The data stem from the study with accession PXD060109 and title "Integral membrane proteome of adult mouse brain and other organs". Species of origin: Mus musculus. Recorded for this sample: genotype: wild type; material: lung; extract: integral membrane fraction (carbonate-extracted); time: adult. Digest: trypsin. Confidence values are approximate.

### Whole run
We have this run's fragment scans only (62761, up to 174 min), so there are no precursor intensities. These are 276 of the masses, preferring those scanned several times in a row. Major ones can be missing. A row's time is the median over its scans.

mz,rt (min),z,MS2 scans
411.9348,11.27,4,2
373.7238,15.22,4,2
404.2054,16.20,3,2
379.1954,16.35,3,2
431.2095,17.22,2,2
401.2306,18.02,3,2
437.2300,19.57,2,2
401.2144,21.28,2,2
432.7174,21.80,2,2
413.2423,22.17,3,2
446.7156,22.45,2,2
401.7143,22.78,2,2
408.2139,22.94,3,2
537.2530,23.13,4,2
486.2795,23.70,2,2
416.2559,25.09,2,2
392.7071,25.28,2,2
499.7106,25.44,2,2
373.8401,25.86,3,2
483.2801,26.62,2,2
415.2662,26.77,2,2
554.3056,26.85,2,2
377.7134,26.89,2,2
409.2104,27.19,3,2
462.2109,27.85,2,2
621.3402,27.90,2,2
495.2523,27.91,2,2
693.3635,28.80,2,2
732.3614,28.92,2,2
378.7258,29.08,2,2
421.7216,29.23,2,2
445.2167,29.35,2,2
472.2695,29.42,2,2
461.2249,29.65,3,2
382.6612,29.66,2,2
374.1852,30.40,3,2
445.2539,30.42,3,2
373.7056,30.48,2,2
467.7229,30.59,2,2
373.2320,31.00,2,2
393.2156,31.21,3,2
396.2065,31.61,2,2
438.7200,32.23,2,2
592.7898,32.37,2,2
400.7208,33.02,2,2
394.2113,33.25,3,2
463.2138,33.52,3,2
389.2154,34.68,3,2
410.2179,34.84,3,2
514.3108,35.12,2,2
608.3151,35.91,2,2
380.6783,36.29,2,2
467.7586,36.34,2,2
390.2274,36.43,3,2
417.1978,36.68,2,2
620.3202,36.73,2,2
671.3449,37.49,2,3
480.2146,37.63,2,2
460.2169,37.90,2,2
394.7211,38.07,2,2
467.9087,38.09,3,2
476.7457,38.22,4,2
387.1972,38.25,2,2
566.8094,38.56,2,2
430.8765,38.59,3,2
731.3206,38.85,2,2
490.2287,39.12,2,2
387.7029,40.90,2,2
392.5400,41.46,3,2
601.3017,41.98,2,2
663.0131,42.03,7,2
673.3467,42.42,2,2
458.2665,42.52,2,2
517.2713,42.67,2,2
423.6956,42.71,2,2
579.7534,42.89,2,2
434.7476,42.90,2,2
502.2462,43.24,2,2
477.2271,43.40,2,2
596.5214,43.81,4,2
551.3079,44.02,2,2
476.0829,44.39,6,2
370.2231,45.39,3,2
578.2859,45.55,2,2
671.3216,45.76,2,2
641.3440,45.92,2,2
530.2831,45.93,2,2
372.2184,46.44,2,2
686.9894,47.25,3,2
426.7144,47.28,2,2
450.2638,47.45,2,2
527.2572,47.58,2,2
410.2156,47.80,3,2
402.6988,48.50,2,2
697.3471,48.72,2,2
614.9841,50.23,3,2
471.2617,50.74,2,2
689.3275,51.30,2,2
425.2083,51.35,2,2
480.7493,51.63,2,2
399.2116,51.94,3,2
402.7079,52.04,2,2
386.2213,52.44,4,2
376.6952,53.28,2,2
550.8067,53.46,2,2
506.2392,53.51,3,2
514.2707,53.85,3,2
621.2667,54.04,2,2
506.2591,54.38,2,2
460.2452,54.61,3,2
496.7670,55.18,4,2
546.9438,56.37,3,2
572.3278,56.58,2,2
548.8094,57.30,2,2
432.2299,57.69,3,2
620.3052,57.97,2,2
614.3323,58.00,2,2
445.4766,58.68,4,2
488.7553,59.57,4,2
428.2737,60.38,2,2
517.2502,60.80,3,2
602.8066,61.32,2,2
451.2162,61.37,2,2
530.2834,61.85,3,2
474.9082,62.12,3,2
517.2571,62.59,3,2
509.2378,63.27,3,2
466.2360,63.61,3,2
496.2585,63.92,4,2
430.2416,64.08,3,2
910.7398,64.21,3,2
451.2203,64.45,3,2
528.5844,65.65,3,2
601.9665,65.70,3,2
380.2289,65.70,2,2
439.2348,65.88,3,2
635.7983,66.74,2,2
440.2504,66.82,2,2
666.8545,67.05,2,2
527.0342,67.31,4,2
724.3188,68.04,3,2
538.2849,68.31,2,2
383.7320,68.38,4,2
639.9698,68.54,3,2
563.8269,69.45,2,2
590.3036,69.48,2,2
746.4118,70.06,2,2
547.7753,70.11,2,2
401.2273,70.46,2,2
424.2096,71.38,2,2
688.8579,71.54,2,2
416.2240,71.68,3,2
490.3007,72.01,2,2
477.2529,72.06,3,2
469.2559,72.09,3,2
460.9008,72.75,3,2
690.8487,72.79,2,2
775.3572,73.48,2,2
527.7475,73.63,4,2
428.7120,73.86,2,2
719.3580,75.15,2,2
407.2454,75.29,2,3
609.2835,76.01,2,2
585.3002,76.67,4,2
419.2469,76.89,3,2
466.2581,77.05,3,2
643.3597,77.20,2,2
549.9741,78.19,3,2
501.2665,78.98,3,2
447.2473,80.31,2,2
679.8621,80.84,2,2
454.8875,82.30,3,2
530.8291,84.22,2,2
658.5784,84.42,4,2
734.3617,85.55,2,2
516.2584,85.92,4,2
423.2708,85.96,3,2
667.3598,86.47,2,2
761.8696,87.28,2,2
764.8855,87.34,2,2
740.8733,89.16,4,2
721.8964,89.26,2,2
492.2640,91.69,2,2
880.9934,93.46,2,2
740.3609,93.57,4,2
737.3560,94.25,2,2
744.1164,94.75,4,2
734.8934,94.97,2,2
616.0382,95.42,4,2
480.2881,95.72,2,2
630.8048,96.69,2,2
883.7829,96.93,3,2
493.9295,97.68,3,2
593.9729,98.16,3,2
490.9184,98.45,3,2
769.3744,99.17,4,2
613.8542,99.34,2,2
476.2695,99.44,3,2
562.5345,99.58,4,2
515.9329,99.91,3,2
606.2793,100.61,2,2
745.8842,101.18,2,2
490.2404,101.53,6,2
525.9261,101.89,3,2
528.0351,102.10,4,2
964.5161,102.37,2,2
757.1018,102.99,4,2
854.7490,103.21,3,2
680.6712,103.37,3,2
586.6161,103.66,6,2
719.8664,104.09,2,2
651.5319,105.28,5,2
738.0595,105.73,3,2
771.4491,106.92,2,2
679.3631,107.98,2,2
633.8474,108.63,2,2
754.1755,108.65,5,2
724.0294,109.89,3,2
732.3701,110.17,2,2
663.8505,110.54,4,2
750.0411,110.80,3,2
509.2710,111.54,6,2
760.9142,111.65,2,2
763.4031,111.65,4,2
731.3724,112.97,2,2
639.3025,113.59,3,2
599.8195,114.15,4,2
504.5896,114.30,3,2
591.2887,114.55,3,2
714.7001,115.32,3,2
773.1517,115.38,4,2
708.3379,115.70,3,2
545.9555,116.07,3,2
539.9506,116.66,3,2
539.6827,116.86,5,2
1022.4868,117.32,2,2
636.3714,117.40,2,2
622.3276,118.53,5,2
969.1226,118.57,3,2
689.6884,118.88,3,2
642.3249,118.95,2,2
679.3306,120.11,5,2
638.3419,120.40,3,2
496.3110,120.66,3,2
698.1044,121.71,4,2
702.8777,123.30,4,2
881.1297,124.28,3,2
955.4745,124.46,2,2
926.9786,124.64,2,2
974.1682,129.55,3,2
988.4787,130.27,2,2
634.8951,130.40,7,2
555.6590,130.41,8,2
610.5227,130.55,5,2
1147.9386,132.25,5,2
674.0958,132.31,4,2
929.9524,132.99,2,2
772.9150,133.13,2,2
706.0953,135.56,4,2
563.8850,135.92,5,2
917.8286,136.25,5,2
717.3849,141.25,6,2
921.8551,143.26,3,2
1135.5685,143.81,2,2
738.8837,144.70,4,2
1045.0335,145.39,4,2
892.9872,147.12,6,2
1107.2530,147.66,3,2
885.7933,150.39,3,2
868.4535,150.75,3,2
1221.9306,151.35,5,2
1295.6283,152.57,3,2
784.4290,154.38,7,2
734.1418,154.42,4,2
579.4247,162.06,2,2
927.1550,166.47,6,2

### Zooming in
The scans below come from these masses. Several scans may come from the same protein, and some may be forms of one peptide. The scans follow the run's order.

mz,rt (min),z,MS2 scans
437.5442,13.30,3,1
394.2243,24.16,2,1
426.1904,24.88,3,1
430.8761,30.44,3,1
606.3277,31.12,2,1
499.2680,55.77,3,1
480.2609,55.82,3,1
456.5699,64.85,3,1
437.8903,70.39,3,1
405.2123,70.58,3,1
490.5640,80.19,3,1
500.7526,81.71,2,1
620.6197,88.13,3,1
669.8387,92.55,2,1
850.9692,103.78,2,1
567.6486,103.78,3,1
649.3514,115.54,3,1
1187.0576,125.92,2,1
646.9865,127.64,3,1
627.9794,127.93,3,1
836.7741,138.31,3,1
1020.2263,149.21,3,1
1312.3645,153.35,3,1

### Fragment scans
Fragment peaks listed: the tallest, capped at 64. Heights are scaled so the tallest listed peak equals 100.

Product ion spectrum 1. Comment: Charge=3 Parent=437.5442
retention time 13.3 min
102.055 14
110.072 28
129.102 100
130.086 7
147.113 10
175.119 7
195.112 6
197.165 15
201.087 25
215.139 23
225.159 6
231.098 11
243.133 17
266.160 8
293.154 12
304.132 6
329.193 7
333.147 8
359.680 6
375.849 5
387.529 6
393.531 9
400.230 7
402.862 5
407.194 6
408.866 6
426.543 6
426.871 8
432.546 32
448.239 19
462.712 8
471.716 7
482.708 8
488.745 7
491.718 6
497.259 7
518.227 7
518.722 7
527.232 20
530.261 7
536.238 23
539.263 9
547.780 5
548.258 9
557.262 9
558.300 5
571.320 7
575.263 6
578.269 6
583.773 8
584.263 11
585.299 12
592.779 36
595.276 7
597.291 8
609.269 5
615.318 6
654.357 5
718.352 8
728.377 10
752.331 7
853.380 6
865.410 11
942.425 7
Fragment ions:
110.072,immonium H
175.119,y1
329.193,y3
400.230,y4
482.708,b12-H2O^2
491.718,b12^2
558.300,y6
609.269,b7
615.318,y7
Proposed peptide: HAAGSANSGSAAGPR
Posterior probability: 0.90
Source protein: Leucine repeat adapter protein 25 (Fam89b, Q9QUI1)
Apparently also in the isolation window: KLEENNHKTEA, 3+, precursor 438.22. Ions: y4 448.239, y5 585.299, b7 865.410, y8 942.425

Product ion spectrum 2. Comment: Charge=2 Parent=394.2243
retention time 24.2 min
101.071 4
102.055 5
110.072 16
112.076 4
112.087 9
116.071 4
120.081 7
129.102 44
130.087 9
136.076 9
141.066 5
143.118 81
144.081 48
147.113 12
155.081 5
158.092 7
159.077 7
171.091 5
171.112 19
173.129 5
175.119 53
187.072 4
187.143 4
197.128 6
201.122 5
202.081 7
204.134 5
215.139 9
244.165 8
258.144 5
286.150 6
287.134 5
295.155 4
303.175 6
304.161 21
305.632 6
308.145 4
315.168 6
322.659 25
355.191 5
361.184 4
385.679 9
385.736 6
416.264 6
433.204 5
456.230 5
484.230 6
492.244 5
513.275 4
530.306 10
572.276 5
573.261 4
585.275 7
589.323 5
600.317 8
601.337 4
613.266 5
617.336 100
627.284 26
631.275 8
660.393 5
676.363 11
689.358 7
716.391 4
Fragment ions:
101.071,immonium Q
112.087,immonium R-NH3
143.118,a2
158.092,y1-NH3
171.112,b2
175.119,y1
202.081,internal-SN
258.144,b3
286.150,y2-NH3
303.175,y2
315.168,internal-SNL
416.264,y3
513.275,y4-NH3
530.306,y4
600.317,y5-NH3
617.336,y5
716.391,y6
Proposed peptide: AVSNLQR
Posterior probability: 0.99
Source protein: LIM and senescent cell antigen-like-containing domain protein (Lims1, Q9D7B2)

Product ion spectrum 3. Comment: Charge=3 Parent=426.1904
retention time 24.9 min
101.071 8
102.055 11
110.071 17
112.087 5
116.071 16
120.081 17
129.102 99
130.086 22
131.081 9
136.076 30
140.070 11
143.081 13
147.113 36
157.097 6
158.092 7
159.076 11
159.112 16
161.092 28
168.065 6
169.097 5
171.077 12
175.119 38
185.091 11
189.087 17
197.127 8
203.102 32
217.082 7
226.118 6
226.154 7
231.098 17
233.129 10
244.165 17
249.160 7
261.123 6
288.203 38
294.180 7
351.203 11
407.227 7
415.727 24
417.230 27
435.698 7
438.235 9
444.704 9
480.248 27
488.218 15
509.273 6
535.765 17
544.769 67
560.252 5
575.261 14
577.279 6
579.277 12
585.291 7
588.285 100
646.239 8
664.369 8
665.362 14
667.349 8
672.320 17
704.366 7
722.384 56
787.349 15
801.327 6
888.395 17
Fragment ions:
102.055,immonium E
110.071,immonium H
112.087,immonium R-NH3
158.092,y1-NH3
175.119,y1
203.102,a2
231.098,b2
288.203,y2
435.698,y7-H2O^2
444.704,y7^2
488.218,y8^2
585.291,y4
672.320,y5
787.349,y6
888.395,y7
Proposed peptide: TEASTDSC(+57.02)HLR
Posterior probability: 0.99
Source protein: CD48 antigen (Cd48, P18181)

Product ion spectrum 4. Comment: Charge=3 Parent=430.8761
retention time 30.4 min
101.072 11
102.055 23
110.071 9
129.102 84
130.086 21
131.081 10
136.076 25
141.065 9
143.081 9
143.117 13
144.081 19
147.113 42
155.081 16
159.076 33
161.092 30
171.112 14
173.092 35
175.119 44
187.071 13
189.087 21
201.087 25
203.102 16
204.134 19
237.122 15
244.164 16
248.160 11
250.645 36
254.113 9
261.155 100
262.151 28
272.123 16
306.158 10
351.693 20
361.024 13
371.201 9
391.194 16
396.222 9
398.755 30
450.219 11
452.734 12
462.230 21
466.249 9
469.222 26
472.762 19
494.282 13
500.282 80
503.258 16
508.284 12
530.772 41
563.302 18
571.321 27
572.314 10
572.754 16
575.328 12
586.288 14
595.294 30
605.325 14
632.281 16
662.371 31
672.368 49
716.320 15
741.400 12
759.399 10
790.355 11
Fragment ions:
102.055,immonium E
136.076,immonium Y
175.119,y1
306.158,y2
469.222,y3
572.754,y9-H2O^2
632.281,y4
790.355,y6
Proposed peptide: KEDKGTYYMR
Posterior probability: 0.90
Source protein: CD48 antigen (Cd48, P18181)
Apparently also in the isolation window: TSTAPLDR, 2+, precursor 430.73. Ions: b2 189.087, y4 500.282, y5 571.321, y6 672.368, y7 759.399

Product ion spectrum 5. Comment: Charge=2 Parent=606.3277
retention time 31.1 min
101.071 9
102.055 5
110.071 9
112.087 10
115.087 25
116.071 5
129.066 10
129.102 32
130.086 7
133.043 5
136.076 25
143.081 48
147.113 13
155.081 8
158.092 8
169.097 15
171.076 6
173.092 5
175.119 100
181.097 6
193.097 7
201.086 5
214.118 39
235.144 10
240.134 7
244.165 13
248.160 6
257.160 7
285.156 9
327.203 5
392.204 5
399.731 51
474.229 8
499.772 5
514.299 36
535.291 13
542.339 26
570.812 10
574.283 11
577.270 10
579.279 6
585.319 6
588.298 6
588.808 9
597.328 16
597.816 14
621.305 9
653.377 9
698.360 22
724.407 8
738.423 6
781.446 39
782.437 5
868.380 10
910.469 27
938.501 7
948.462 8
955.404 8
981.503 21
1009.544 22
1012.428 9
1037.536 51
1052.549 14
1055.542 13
Fragment ions:
101.071,internal-GA-CO
102.055,immonium E
112.087,immonium R-NH3
115.087,a2
129.066,internal-GA
143.081,b2
158.092,y1-NH3
173.092,internal-AE-CO
175.119,y1
201.086,internal-AE
214.118,b3
257.160,a4
285.156,b4
399.731,y7^2
499.772,y9^2
514.299,y4
535.291,y10^2
570.812,y11^2
597.328,parent-H2O^2
597.816,parent-NH3^2
653.377,y5-NH3
698.360,b8
724.407,y6-NH3
910.469,y8-NH3
981.503,y9-NH3
1009.544,a11
1037.536,b11
1052.549,y10-NH3
Proposed peptide: AAAAEGARPLER
Posterior probability: 0.99
Source protein: Mannosyl-oligosaccharide glucosidase (Mogs, Q80UM7)

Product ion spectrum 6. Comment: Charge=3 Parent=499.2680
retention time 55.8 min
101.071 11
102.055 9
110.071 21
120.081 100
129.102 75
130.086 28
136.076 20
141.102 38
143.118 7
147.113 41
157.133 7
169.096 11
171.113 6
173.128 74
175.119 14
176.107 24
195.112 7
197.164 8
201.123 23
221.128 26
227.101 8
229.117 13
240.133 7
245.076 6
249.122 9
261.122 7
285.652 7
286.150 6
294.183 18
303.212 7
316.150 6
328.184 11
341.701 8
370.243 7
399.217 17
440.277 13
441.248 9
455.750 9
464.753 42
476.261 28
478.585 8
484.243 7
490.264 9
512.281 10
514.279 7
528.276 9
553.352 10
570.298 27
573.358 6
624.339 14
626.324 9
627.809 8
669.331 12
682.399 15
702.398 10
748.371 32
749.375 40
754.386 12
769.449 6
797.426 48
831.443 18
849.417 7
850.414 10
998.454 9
Fragment ions:
102.055,immonium E
120.081,immonium F
129.102,y1-H2O
130.086,y1-NH3
141.102,b2-H2O^2
147.113,y1
221.128,y3^2
294.183,y2
370.243,b3
441.248,y3
484.243,b9-NH3^2
512.281,y4
528.276,b10^2
626.324,y5
754.386,y7
998.454,y9
Proposed peptide: K(+57.02)IAKDEGANAFFK
Posterior probability: 0.30
Runners-up: KIAK(+57.02)DEGANAFFK (confidence 0.20); (+57.02)-KIAKDEGANAFFK (confidence 0.15); other (confidence 0.35)
Localization is not certain.
Source protein: ADP/ATP translocase 1 (Slc25a4, P48962), if the peptide is right

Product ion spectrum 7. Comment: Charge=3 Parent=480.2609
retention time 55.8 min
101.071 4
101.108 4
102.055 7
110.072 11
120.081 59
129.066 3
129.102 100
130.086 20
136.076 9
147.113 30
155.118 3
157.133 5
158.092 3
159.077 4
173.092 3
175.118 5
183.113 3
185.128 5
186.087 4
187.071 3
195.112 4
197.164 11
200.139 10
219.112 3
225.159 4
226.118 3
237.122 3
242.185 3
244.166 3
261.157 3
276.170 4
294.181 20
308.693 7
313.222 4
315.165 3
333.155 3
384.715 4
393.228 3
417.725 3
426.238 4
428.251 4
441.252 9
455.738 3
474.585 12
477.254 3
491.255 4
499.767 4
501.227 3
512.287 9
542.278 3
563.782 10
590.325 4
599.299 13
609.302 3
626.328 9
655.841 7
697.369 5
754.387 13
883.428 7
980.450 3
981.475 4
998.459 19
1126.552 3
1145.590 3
Fragment ions:
101.071,internal-GA-CO
101.108,a1
102.055,immonium E
120.081,immonium F
129.066,internal-GA
129.102,y1-H2O
130.086,y1-NH3
147.113,y1
157.133,internal-IA-CO
158.092,internal-AN-CO
159.077,internal-EG-CO
185.128,internal-IA
186.087,internal-AN
187.071,internal-EG
200.139,internal-AK
219.112,internal-AF
225.159,b2-NH3
242.185,b2
276.170,y2-H2O
294.181,y2
313.222,b3
315.165,internal-AKD
333.155,internal-NAF
428.251,internal-IAKD
441.252,y3
455.738,b9-NH3^2
474.585,parent-NH3^3
491.255,b10-NH3^2
499.767,b10^2
512.287,y4
563.782,y10^2
599.299,y11^2
609.302,y5-NH3
626.328,y5
655.841,y12^2
697.369,y6
754.387,y7
883.428,y8
980.450,y9-H2O
998.459,y9
1126.552,y10
1145.590,b11
Proposed peptide: KIAKDEGANAFFK
Posterior probability: 0.99
Source protein: ADP/ATP translocase 1 (Slc25a4, P48962)

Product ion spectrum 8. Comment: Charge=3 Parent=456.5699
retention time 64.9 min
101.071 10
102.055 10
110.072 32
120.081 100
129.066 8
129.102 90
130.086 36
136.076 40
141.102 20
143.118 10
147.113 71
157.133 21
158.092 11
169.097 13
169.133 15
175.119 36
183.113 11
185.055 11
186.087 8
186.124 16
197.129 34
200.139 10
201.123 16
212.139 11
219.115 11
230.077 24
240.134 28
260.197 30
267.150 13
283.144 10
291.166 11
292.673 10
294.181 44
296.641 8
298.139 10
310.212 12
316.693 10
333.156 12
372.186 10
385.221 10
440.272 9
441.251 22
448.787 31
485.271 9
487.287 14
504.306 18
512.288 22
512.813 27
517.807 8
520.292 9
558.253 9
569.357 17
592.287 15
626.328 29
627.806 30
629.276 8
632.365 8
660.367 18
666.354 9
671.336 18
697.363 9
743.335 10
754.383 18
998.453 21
Fragment ions: none
Proposed peptide: none found

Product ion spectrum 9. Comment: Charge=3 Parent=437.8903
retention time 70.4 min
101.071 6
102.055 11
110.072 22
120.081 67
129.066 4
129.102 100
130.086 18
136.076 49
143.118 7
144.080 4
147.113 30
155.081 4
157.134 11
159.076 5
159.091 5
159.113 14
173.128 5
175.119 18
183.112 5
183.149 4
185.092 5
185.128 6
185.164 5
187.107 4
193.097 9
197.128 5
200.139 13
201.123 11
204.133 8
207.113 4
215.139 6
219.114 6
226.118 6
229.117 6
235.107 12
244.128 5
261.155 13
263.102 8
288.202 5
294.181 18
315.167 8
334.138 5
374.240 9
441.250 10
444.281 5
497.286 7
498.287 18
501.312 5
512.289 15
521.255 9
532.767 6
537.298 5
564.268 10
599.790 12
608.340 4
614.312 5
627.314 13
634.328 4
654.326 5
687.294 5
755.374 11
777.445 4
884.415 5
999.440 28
Compared with scan 7, the neutral mass is about 127.11 Da lighter. Shared peaks include scan 7's y1, y2, y3 and y4. Moved by the same mass: that scan's y10 to 999.440 (y9 here).
Fragment ions:
102.055,immonium E
120.081,immonium F
129.102,y1-H2O
130.086,y1-NH3
147.113,y1
157.134,a2
185.128,b2
294.181,y2
315.167,internal-AKD
334.138,internal-N(+0.98)AF
441.250,y3
512.289,y4
564.268,y10^2
599.790,y11^2
614.312,b6
627.314,y5
755.374,y7
884.415,y8
999.440,y9
Proposed peptide: IAKDEGAN(+0.98)AFFK
Posterior probability: 0.99
Source protein: ADP/ATP translocase 1 (Slc25a4, P48962)

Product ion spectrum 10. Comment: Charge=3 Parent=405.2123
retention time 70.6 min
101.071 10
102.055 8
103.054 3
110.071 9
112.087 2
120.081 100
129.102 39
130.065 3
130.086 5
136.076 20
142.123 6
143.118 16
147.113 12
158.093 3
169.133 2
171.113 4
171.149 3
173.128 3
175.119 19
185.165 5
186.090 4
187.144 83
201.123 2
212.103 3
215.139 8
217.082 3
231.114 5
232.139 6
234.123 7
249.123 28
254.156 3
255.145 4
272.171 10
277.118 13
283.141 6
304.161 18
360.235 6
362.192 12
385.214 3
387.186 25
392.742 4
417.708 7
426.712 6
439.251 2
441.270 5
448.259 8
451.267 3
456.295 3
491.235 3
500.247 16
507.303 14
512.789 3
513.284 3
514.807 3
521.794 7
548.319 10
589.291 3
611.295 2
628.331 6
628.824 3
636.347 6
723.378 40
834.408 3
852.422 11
Fragment ions:
102.055,immonium E
112.087,immonium R-NH3
120.081,immonium F
158.093,y1-NH3
175.119,y1
187.144,a2
215.139,b2
217.082,internal-ES
232.139,y2
249.123,internal-FE-CO
254.156,y4^2
277.118,internal-FE
360.235,y3
362.192,y6^2
417.708,y7-H2O^2
426.712,y7^2
500.247,y8^2
507.303,y4
636.347,y5
723.378,y6
834.408,y7-H2O
852.422,y7
Proposed peptide: TIFESEFKGR
Posterior probability: 0.99
Source protein: CD48 antigen (Cd48, P18181)

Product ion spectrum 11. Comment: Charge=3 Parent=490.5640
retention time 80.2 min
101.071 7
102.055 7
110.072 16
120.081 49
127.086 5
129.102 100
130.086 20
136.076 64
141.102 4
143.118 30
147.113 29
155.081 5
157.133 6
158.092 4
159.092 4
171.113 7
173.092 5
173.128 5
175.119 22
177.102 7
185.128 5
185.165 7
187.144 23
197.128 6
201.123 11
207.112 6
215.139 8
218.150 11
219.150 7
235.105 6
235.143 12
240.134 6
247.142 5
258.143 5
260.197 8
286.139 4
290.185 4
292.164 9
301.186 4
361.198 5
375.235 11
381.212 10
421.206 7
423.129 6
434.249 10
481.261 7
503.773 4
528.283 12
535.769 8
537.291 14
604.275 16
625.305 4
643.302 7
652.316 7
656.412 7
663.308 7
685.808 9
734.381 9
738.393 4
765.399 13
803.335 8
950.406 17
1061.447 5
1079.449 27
Fragment ions:
102.055,immonium E
120.081,immonium F
129.102,y1-H2O
130.086,y1-NH3
136.076,immonium Y
147.113,y1
201.123,y2-NH3
218.150,y2
235.143,a2
240.134,internal-KE-H2O
258.143,internal-KE
292.164,internal-YK
381.212,y3
421.206,internal-YKE
423.129,internal-FC(+57.02)D
528.283,y4
604.275,y9^2
643.302,y5
685.808,y10^2
803.335,y6
950.406,y7
1061.447,y8-H2O
1079.449,y8
Proposed peptide: VYKEFC(+57.02)DFYAK
Posterior probability: 0.99
Source protein: LIM and senescent cell antigen-like-containing domain protein (Lims1, Q9D7B2)

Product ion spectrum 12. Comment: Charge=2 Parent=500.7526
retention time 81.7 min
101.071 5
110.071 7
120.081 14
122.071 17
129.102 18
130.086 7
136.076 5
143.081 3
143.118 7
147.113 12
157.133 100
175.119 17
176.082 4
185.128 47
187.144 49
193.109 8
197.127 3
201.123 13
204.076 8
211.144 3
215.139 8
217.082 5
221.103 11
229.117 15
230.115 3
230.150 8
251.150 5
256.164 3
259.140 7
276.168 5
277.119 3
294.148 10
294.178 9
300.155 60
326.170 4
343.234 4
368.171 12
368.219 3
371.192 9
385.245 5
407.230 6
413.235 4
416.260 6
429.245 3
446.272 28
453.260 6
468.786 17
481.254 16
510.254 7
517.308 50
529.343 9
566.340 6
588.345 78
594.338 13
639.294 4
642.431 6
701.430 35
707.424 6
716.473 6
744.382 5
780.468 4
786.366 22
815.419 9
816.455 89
Relative to scan 10, the neutral mass is about 213.12 Da lighter. The peaks in common include scan 10's b2. Shifted by that mass: that scan's y3 to 147.113 (y1 here), y4 to 294.178 (y2 here), y6 to 510.254 (y4 here), y7 to 639.294 (y5 here).
Fragment ions:
120.081,immonium F
129.102,y1-H2O
130.086,y1-NH3
147.113,y1
187.144,a2
197.127,b2-H2O
215.139,b2
276.168,y2-H2O
294.178,y2
510.254,y4
639.294,y5
786.366,y6
Proposed peptide: TIFESEFK
Posterior probability: 0.90
Source protein: CD48 antigen (Cd48, P18181)
Apparently also in the isolation window: AGTQLLAGLR, 2+, precursor 500.30. Ions: y1 175.119, b3 230.115, y4 416.260, y5 529.343, y6 642.431

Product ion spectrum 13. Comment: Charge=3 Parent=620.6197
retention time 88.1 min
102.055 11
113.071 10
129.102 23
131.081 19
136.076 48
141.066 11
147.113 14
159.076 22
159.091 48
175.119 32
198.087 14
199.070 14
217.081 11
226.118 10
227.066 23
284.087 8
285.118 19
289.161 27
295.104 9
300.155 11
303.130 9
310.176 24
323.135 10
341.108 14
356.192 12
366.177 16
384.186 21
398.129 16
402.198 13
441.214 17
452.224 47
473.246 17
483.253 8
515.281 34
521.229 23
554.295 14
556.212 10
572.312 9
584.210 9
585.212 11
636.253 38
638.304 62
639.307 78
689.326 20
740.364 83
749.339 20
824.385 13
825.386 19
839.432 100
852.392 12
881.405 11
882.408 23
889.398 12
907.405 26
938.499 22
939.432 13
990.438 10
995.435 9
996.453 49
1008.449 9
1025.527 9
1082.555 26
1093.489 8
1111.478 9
Fragment ions:
113.071,b2-H2O^2
136.076,immonium Y
159.091,immonium W
175.119,y1
226.118,b2-NH3
300.155,internal-ADI
521.229,y3
636.253,y4
689.326,b6
749.339,y5
852.392,b7
889.398,y7-H2O
907.405,y7
990.438,y8-H2O
1008.449,y8
1093.489,b10-H2O
Proposed peptide: K(+57.02)GADIM(+15.99)YTGTLDC(+57.02)WR
Posterior probability: 0.35
Runners-up: KGAD(+57.02)IM(+15.99)YTGTLDC(+57.02)WR (confidence 0.30); other (confidence 0.35)
Localization is not certain.
Source protein: ADP/ATP translocase 1 (Slc25a4, P48962), if the peptide is right

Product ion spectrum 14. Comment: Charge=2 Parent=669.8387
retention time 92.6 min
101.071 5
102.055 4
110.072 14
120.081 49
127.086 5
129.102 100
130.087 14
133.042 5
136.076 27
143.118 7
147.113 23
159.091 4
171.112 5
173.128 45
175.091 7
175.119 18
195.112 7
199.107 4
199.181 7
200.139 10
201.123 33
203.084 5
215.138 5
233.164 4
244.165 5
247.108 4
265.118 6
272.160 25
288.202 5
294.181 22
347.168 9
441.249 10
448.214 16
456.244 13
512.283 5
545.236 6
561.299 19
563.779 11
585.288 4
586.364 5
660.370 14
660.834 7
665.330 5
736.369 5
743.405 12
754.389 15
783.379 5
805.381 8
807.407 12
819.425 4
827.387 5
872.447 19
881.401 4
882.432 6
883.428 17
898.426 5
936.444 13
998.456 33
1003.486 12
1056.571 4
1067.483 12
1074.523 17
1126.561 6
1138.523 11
Against scan 9, this peptide measures about 27.01 Da heavier. Shared peaks include scan 9's y1, y2, y3 and y4.
Fragment ions:
102.055,immonium E
120.081,immonium F
129.102,y1-H2O
130.087,y1-NH3
147.113,y1
195.112,b2-H2O
294.181,y2
441.249,y3
456.244,b4
512.283,y4
563.779,y10^2
585.288,b5
660.834,parent-H2O^2
754.389,y7
827.387,b8
881.401,b9-NH3
883.428,y8
898.426,b9
998.456,y9
1126.561,y10
Proposed peptide: (+27.99)-IAKDEGANAFFK
Posterior probability: 0.85
Runners-up: other (confidence 0.15)
Source protein: ADP/ATP translocase 1 (Slc25a4, P48962)

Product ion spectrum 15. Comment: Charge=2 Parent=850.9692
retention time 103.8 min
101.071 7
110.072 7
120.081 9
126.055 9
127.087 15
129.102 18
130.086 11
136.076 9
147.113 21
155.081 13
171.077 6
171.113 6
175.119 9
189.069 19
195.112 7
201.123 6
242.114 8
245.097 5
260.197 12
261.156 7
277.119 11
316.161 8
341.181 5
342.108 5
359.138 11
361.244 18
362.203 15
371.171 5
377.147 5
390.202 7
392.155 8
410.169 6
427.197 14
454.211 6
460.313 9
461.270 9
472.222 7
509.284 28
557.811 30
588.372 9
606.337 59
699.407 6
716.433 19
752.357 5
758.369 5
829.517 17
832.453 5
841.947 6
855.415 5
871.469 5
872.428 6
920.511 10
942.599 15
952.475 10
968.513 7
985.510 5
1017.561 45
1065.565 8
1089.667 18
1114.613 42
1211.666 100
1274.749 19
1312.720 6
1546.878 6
Fragment ions:
101.071,immonium Q
120.081,immonium F
127.087,a2
129.102,y1-H2O
130.086,y1-NH3
147.113,y1
155.081,b2
242.114,b3
260.197,y2
361.244,y3
410.169,b5-NH3
427.197,b5
460.313,y4
588.372,y5
699.407,y6-NH3
716.433,y6
829.517,y7
872.428,b9
942.599,y8
985.510,b10
1089.667,y9
1274.749,y11
Proposed peptide: GPSGQGQFLIQQVTLK
Posterior probability: 0.99
Source protein: Mannosyl-oligosaccharide glucosidase (Mogs, Q80UM7)
Apparently also in the isolation window: MGLSTPPPPAYESIIK, 2+, precursor 850.95. Ions: b2 189.069, y8 920.511, y9 1017.561, y10 1114.613, y11 1211.666, y12 1312.720

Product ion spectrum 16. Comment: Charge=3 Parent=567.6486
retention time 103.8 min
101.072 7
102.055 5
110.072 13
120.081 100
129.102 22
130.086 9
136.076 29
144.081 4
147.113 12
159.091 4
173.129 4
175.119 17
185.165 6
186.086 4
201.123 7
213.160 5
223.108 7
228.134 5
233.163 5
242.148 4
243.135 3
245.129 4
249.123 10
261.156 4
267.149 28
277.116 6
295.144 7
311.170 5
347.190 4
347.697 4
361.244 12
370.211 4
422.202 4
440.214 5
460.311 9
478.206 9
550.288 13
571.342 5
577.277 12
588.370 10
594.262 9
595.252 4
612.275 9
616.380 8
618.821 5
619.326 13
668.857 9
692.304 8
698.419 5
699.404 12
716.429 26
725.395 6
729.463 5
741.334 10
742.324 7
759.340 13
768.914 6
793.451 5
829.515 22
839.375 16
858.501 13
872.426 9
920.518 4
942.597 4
The same neutral mass as scan 15, at another charge and at about the same time. The peaks in common include scan 15's b9, y1, y3, y4, y5, y6, y7 and y8.
Fragment ions:
101.072,immonium Q
120.081,immonium F
129.102,y1-H2O
130.086,y1-NH3
147.113,y1
173.129,internal-VT-CO
186.086,internal-GQ
201.123,internal-VT
228.134,internal-QV
242.148,internal-IQ
361.244,y3
460.311,y4
571.342,y5-NH3
588.370,y5
594.262,b7-H2O
595.252,b7-NH3
612.275,b7
698.419,y6-H2O
699.404,y6-NH3
716.429,y6
741.334,b8-H2O
759.340,b8
829.515,y7
872.426,b9
942.597,y8
Proposed peptide: GPSGQGQFLIQQVTLK
Posterior probability: 0.99
Source protein: Mannosyl-oligosaccharide glucosidase (Mogs, Q80UM7)

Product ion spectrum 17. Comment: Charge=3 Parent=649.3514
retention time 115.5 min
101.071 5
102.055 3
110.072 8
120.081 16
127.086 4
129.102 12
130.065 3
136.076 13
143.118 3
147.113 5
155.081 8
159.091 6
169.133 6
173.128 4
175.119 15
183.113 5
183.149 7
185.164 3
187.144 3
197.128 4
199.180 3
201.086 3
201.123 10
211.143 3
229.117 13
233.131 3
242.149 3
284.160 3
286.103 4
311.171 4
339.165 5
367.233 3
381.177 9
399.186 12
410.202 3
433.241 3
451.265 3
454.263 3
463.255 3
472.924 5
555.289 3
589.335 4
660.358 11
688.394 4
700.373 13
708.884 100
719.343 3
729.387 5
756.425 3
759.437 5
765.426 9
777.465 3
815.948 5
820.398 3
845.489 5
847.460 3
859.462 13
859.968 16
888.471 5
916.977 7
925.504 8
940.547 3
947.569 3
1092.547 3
Fragment ions:
102.055,immonium E
120.081,immonium F
136.076,immonium Y
175.119,y1
183.149,internal-IP-CO
201.123,a2
211.143,internal-IP
229.117,b2
399.186,b4-H2O
451.265,y3
555.289,y8^2
660.358,y10^2
700.373,y11-NH3^2
708.884,y11^2
756.425,y12-H2O^2
765.426,y12^2
815.948,y13^2
859.462,y14^2
859.968,y14^2 M+1
916.977,y15^2
1092.547,y8-NH3
Proposed peptide: LDSTIPPLPFREEIYR
Posterior probability: 0.99
Source protein: Fatty-acid amide hydrolase 1 (Faah, O08914)

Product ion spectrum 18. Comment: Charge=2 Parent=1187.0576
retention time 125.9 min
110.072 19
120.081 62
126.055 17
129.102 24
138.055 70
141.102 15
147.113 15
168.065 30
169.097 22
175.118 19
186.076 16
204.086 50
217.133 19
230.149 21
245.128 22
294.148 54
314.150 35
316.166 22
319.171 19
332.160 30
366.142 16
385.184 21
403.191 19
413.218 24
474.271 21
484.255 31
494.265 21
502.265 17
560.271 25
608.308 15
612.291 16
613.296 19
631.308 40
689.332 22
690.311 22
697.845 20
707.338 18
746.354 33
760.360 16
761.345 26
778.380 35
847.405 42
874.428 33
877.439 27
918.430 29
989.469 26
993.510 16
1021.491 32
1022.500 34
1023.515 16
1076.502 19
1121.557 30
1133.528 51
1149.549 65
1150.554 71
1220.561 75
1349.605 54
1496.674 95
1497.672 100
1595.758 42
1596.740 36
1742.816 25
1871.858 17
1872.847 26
Fragment ions:
120.081,immonium F
141.102,a2
169.097,b2
175.118,y1
217.133,internal-PF-CO
245.128,internal-PF
314.150,internal-PFS-H2O
316.166,b3
319.171,y3
332.160,internal-PFS
385.184,b4-H2O
403.191,b4
474.271,a5
484.255,b5-H2O
502.265,b5
560.271,internal-PFSVE
613.296,b6-H2O
631.308,b6
689.332,y7
707.338,internal-PFSVEF
746.354,y8
760.360,b7-H2O
778.380,b7
847.405,y9
877.439,b8
918.430,y10
989.469,y11
1076.502,y12
1133.528,y13
1220.561,y14
1349.605,y15
1496.674,y16
1497.672,y16 M+1
1595.758,y17
1742.816,y18
1871.858,y19
1872.847,y19 M+1
Proposed peptide: APFSVEFVFESGSAATGGNQASGR
Posterior probability: 0.99
Source protein: Mannosyl-oligosaccharide glucosidase (Mogs, Q80UM7)

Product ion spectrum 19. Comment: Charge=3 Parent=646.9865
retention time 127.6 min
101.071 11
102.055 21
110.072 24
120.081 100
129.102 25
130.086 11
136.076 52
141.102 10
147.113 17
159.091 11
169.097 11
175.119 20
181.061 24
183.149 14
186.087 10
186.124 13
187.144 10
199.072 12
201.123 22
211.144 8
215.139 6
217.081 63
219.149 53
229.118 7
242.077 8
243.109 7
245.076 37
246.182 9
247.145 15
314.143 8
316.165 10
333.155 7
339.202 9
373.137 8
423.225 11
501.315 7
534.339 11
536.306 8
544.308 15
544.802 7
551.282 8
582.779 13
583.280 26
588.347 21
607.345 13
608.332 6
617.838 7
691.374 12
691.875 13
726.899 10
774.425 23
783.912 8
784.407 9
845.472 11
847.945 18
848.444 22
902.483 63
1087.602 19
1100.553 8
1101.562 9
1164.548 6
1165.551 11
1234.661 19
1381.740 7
Fragment ions:
102.055,immonium E
120.081,immonium F
159.091,immonium W
175.119,y1
186.087,internal-AN
217.081,a2
243.109,internal-GAN
245.076,b2
314.143,internal-GANA
333.155,internal-NAF
373.137,b4
501.315,y4
544.308,y9^2
588.347,y5
617.838,y10^2
691.374,y11^2
691.875,y11^2 M+1
726.899,y12^2
774.425,y6
783.912,y13^2
784.407,y13^2 M+1
845.472,y7
847.945,y15^2
848.444,y15^2 M+1
902.483,y8
1087.602,y9
1234.661,y10
1381.740,y11
Proposed peptide: DEGANAFFK(+57.02)GAWSNVLR
Posterior probability: 0.90
Source protein: ADP/ATP translocase 1 (Slc25a4, P48962)

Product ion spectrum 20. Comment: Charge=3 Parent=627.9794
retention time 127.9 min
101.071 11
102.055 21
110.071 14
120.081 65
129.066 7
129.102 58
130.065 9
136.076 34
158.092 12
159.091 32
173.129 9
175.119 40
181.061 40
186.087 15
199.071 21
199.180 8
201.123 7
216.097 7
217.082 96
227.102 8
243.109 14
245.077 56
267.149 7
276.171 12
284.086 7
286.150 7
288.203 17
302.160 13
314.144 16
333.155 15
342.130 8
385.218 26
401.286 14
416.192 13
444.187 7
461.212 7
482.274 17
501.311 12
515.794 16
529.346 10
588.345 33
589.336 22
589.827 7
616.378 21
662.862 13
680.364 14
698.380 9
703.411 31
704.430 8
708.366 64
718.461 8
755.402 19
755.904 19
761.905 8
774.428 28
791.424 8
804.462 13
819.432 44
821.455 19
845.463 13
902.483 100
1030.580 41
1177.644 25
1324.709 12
Against scan 19, this peptide measures about 57.02 Da lighter. Shared peaks include scan 19's b2, y1, y4, y5, y6, y7 and y8. Moved by the same mass, divided by the ion's charge: that scan's y9 to 1030.580, y9^2 to 515.794, y10 to 1177.644, y11 to 1324.709, y11^2 to 662.862.
Fragment ions:
101.071,internal-GA-CO
102.055,immonium E
120.081,immonium F
129.066,internal-GA
158.092,y1-NH3
159.091,immonium W
175.119,y1
186.087,internal-AN
217.082,a2
243.109,internal-GAN
245.077,b2
276.171,internal-FK
284.086,b3-H2O
288.203,y2
314.144,internal-GANA
333.155,internal-NAF
501.311,y4
515.794,y9^2
588.345,y5
662.862,y11^2
698.380,y12^2
755.402,y13^2
755.904,y13^2 M+1
774.428,y6
819.432,y15^2
845.463,y7
902.483,y8
1030.580,y9
1177.644,y10
1324.709,y11
Proposed peptide: DEGANAFFKGAWSNVLR
Posterior probability: 0.99
Source protein: ADP/ATP translocase 1 (Slc25a4, P48962)

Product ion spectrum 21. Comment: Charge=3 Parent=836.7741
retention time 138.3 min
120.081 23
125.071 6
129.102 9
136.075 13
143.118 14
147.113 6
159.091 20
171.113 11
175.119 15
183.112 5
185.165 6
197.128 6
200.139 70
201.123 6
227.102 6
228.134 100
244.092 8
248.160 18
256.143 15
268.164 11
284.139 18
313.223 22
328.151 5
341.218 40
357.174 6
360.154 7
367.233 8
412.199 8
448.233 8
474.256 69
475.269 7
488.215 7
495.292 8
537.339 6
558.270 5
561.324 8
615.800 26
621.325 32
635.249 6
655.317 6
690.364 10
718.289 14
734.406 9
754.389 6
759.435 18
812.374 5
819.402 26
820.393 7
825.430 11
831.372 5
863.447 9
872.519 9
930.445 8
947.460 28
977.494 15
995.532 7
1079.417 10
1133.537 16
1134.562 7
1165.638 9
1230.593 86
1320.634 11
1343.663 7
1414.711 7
Fragment ions:
143.118,a2
159.091,immonium W
171.113,b2
175.119,y1
197.128,internal-PV
200.139,a3
228.134,b3
256.143,internal-PW-CO
268.164,internal-GLP
284.139,internal-PW
313.223,a4
341.218,b4
367.233,internal-GLPV
412.199,internal-PWQ
448.233,y3
495.292,internal-PVAVQ
537.339,b6
558.270,y8-H2O^2
615.800,y9^2
690.364,y5
819.402,y6
947.460,y7
977.494,y16-H2O^2
995.532,b10
1133.537,y8
1165.638,b12
1230.593,y9
1414.711,y11
Proposed peptide: GIGLPVAVQC(+57.02)VALPWQEELC(+57.02)LR
Posterior probability: 0.99
Source protein: Fatty-acid amide hydrolase 1 (Faah, O08914)
Apparently also in the isolation window: NIIPFDQM(+15.99)TIDDLNEIFPETK, 3+, precursor 837.08. Ions: y1 147.113, y2 248.160, y4 474.256, y5 621.325, y6 734.406, y7 863.447, y11 1320.634

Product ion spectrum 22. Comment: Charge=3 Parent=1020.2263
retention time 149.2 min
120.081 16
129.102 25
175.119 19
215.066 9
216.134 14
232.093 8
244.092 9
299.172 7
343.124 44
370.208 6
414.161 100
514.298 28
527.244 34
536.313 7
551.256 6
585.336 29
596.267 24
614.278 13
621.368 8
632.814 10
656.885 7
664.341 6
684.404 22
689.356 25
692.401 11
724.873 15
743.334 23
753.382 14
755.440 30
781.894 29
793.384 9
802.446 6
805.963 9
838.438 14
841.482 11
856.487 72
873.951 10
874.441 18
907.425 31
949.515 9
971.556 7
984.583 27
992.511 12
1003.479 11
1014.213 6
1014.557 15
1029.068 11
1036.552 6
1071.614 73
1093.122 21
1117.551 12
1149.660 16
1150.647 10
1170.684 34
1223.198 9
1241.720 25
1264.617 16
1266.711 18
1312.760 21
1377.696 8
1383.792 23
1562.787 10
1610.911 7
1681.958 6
Fragment ions:
120.081,immonium F
175.119,y1
215.066,b2
216.134,internal-SK
244.092,internal-DQ
299.172,internal-LAGG
343.124,b3
414.161,b4
514.298,y4
527.244,b5
536.313,y10^2
585.336,y5
596.267,b6-H2O
614.278,b6
621.368,y12^2
632.814,b11^2
656.885,y13^2
684.404,y6
689.356,b12^2
692.401,y14^2
724.873,b13^2
743.334,b7-H2O
753.382,b14^2
755.440,y7
781.894,b15^2
805.963,y17^2
838.438,b16^2
841.482,y18^2
856.487,y8
873.951,b17^2
971.556,y20^2
984.583,y9
1014.213,parent-H2O^3
1014.557,parent-NH3^3
1029.068,y21^2
1071.614,y10
1093.122,y22^2
1117.551,b10
1149.660,y23^2
1170.684,y11
1223.198,y24^2
1241.720,y12
1264.617,b11
1266.711,y25^2
1312.760,y13
1377.696,b12
1383.792,y14
1562.787,b15
1610.911,y17
1681.958,y18
Proposed peptide: (+42.01)-GDQALSFLKDFLAGGIAAAVSKTAVAPIER
Posterior probability: 0.99
Source protein: ADP/ATP translocase 1 (Slc25a4, P48962)

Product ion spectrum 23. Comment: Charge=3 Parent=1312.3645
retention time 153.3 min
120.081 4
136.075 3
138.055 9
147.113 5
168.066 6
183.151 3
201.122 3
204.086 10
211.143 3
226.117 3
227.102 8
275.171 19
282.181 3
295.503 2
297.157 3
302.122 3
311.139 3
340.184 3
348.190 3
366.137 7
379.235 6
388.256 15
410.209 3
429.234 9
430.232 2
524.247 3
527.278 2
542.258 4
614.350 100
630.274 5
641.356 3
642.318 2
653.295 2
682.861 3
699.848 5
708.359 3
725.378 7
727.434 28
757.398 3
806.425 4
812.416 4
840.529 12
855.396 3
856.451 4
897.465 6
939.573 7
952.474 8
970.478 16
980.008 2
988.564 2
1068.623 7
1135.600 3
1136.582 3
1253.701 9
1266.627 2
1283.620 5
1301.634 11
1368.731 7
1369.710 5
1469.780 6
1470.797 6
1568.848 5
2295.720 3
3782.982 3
Fragment ions:
120.081,immonium F
136.075,immonium Y
147.113,y1
201.122,b2
211.143,internal-PL
226.117,internal-PQ
227.102,internal-EP
275.171,y3
282.181,b3-H2O
297.157,internal-PQA
311.139,internal-FY
340.184,internal-LPE
348.190,internal-SLF
388.256,y4
410.209,internal-FYV
429.234,b4
542.258,internal-PQASGT
614.350,y6
708.359,b7-NH3
725.378,b7
727.434,y7
812.416,b8
840.529,y8
939.573,y9
952.474,b10-H2O
970.478,b10
1068.623,y10
1253.701,y12
1283.620,b13-H2O
1301.634,b13
1368.731,y13
1469.780,y14
1568.848,y15
Proposed peptide: VTVEPQASGTPSFPLVSLFFYVVTDGQEVLLPEIGAK
Posterior probability: 0.99
Source protein: Mannosyl-oligosaccharide glucosidase (Mogs, Q80UM7)

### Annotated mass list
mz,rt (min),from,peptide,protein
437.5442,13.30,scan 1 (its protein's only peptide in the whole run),HAAGSANSGSAAGPR,Fam89b (rests on one peptide)
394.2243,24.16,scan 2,AVSNLQR,Lims1
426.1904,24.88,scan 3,TEASTDSC(+57.02)HLR,Cd48
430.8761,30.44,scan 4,KEDKGTYYMR,Cd48
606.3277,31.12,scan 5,AAAAEGARPLER,Mogs
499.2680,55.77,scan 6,K(+57.02)IAKDEGANAFFK (only a guess),"Slc25a4, if the peptide is right"
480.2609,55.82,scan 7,KIAKDEGANAFFK,Slc25a4
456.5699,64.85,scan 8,unknown,-
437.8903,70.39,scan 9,IAKDEGAN(+0.98)AFFK,Slc25a4
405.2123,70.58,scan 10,TIFESEFKGR,Cd48
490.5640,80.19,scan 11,VYKEFC(+57.02)DFYAK,Lims1
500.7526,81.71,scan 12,TIFESEFK,Cd48
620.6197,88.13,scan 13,K(+57.02)GADIM(+15.99)YTGTLDC(+57.02)WR (only a guess),"Slc25a4, if the peptide is right"
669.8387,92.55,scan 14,(+27.99)-IAKDEGANAFFK,Slc25a4
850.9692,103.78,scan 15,GPSGQGQFLIQQVTLK,Mogs
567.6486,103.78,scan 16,GPSGQGQFLIQQVTLK,Mogs
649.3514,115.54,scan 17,LDSTIPPLPFREEIYR,Faah
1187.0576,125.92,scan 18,APFSVEFVFESGSAATGGNQASGR,Mogs
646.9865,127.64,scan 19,DEGANAFFK(+57.02)GAWSNVLR,Slc25a4
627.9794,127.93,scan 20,DEGANAFFKGAWSNVLR,Slc25a4
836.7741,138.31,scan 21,GIGLPVAVQC(+57.02)VALPWQEELC(+57.02)LR,Faah
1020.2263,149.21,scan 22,(+42.01)-GDQALSFLKDFLAGGIAAAVSKTAVAPIER,Slc25a4
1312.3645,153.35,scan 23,VTVEPQASGTPSFPLVSLFFYVVTDGQEVLLPEIGAK,Mogs

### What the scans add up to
- Scans 2 and 11: 2 peptides of LIM and senescent cell antigen-like-containing domain protein (Lims1, Q9D7B2). These scans cover residues 37-43 and 50-60 of its 396 residues.
- Scans 3, 4, 10 and 12: 4 peptides of CD48 antigen (Cd48, P18181). These scans cover residues 74-83, 100-109 and 138-148 of its 240 residues.
- Scans 5, 15, 16, 18 and 23: 4 peptides of Mannosyl-oligosaccharide glucosidase (Mogs, Q80UM7). These scans cover residues 10-21, 187-223 and 309-348 of its 834 residues.
- Scans 7, 9, 14, 19, 20 and 22: 4 peptides of ADP/ATP translocase 1 (Slc25a4, P48962). These scans cover residues 2-31 and 260-280 of its 298 residues. Scans 6 and 13 may belong here too.
- Scans 17 and 21: 2 peptides of Fatty-acid amide hydrolase 1 (Faah, O08914). These scans cover residues 305-320 and 542-563 of its 579 residues.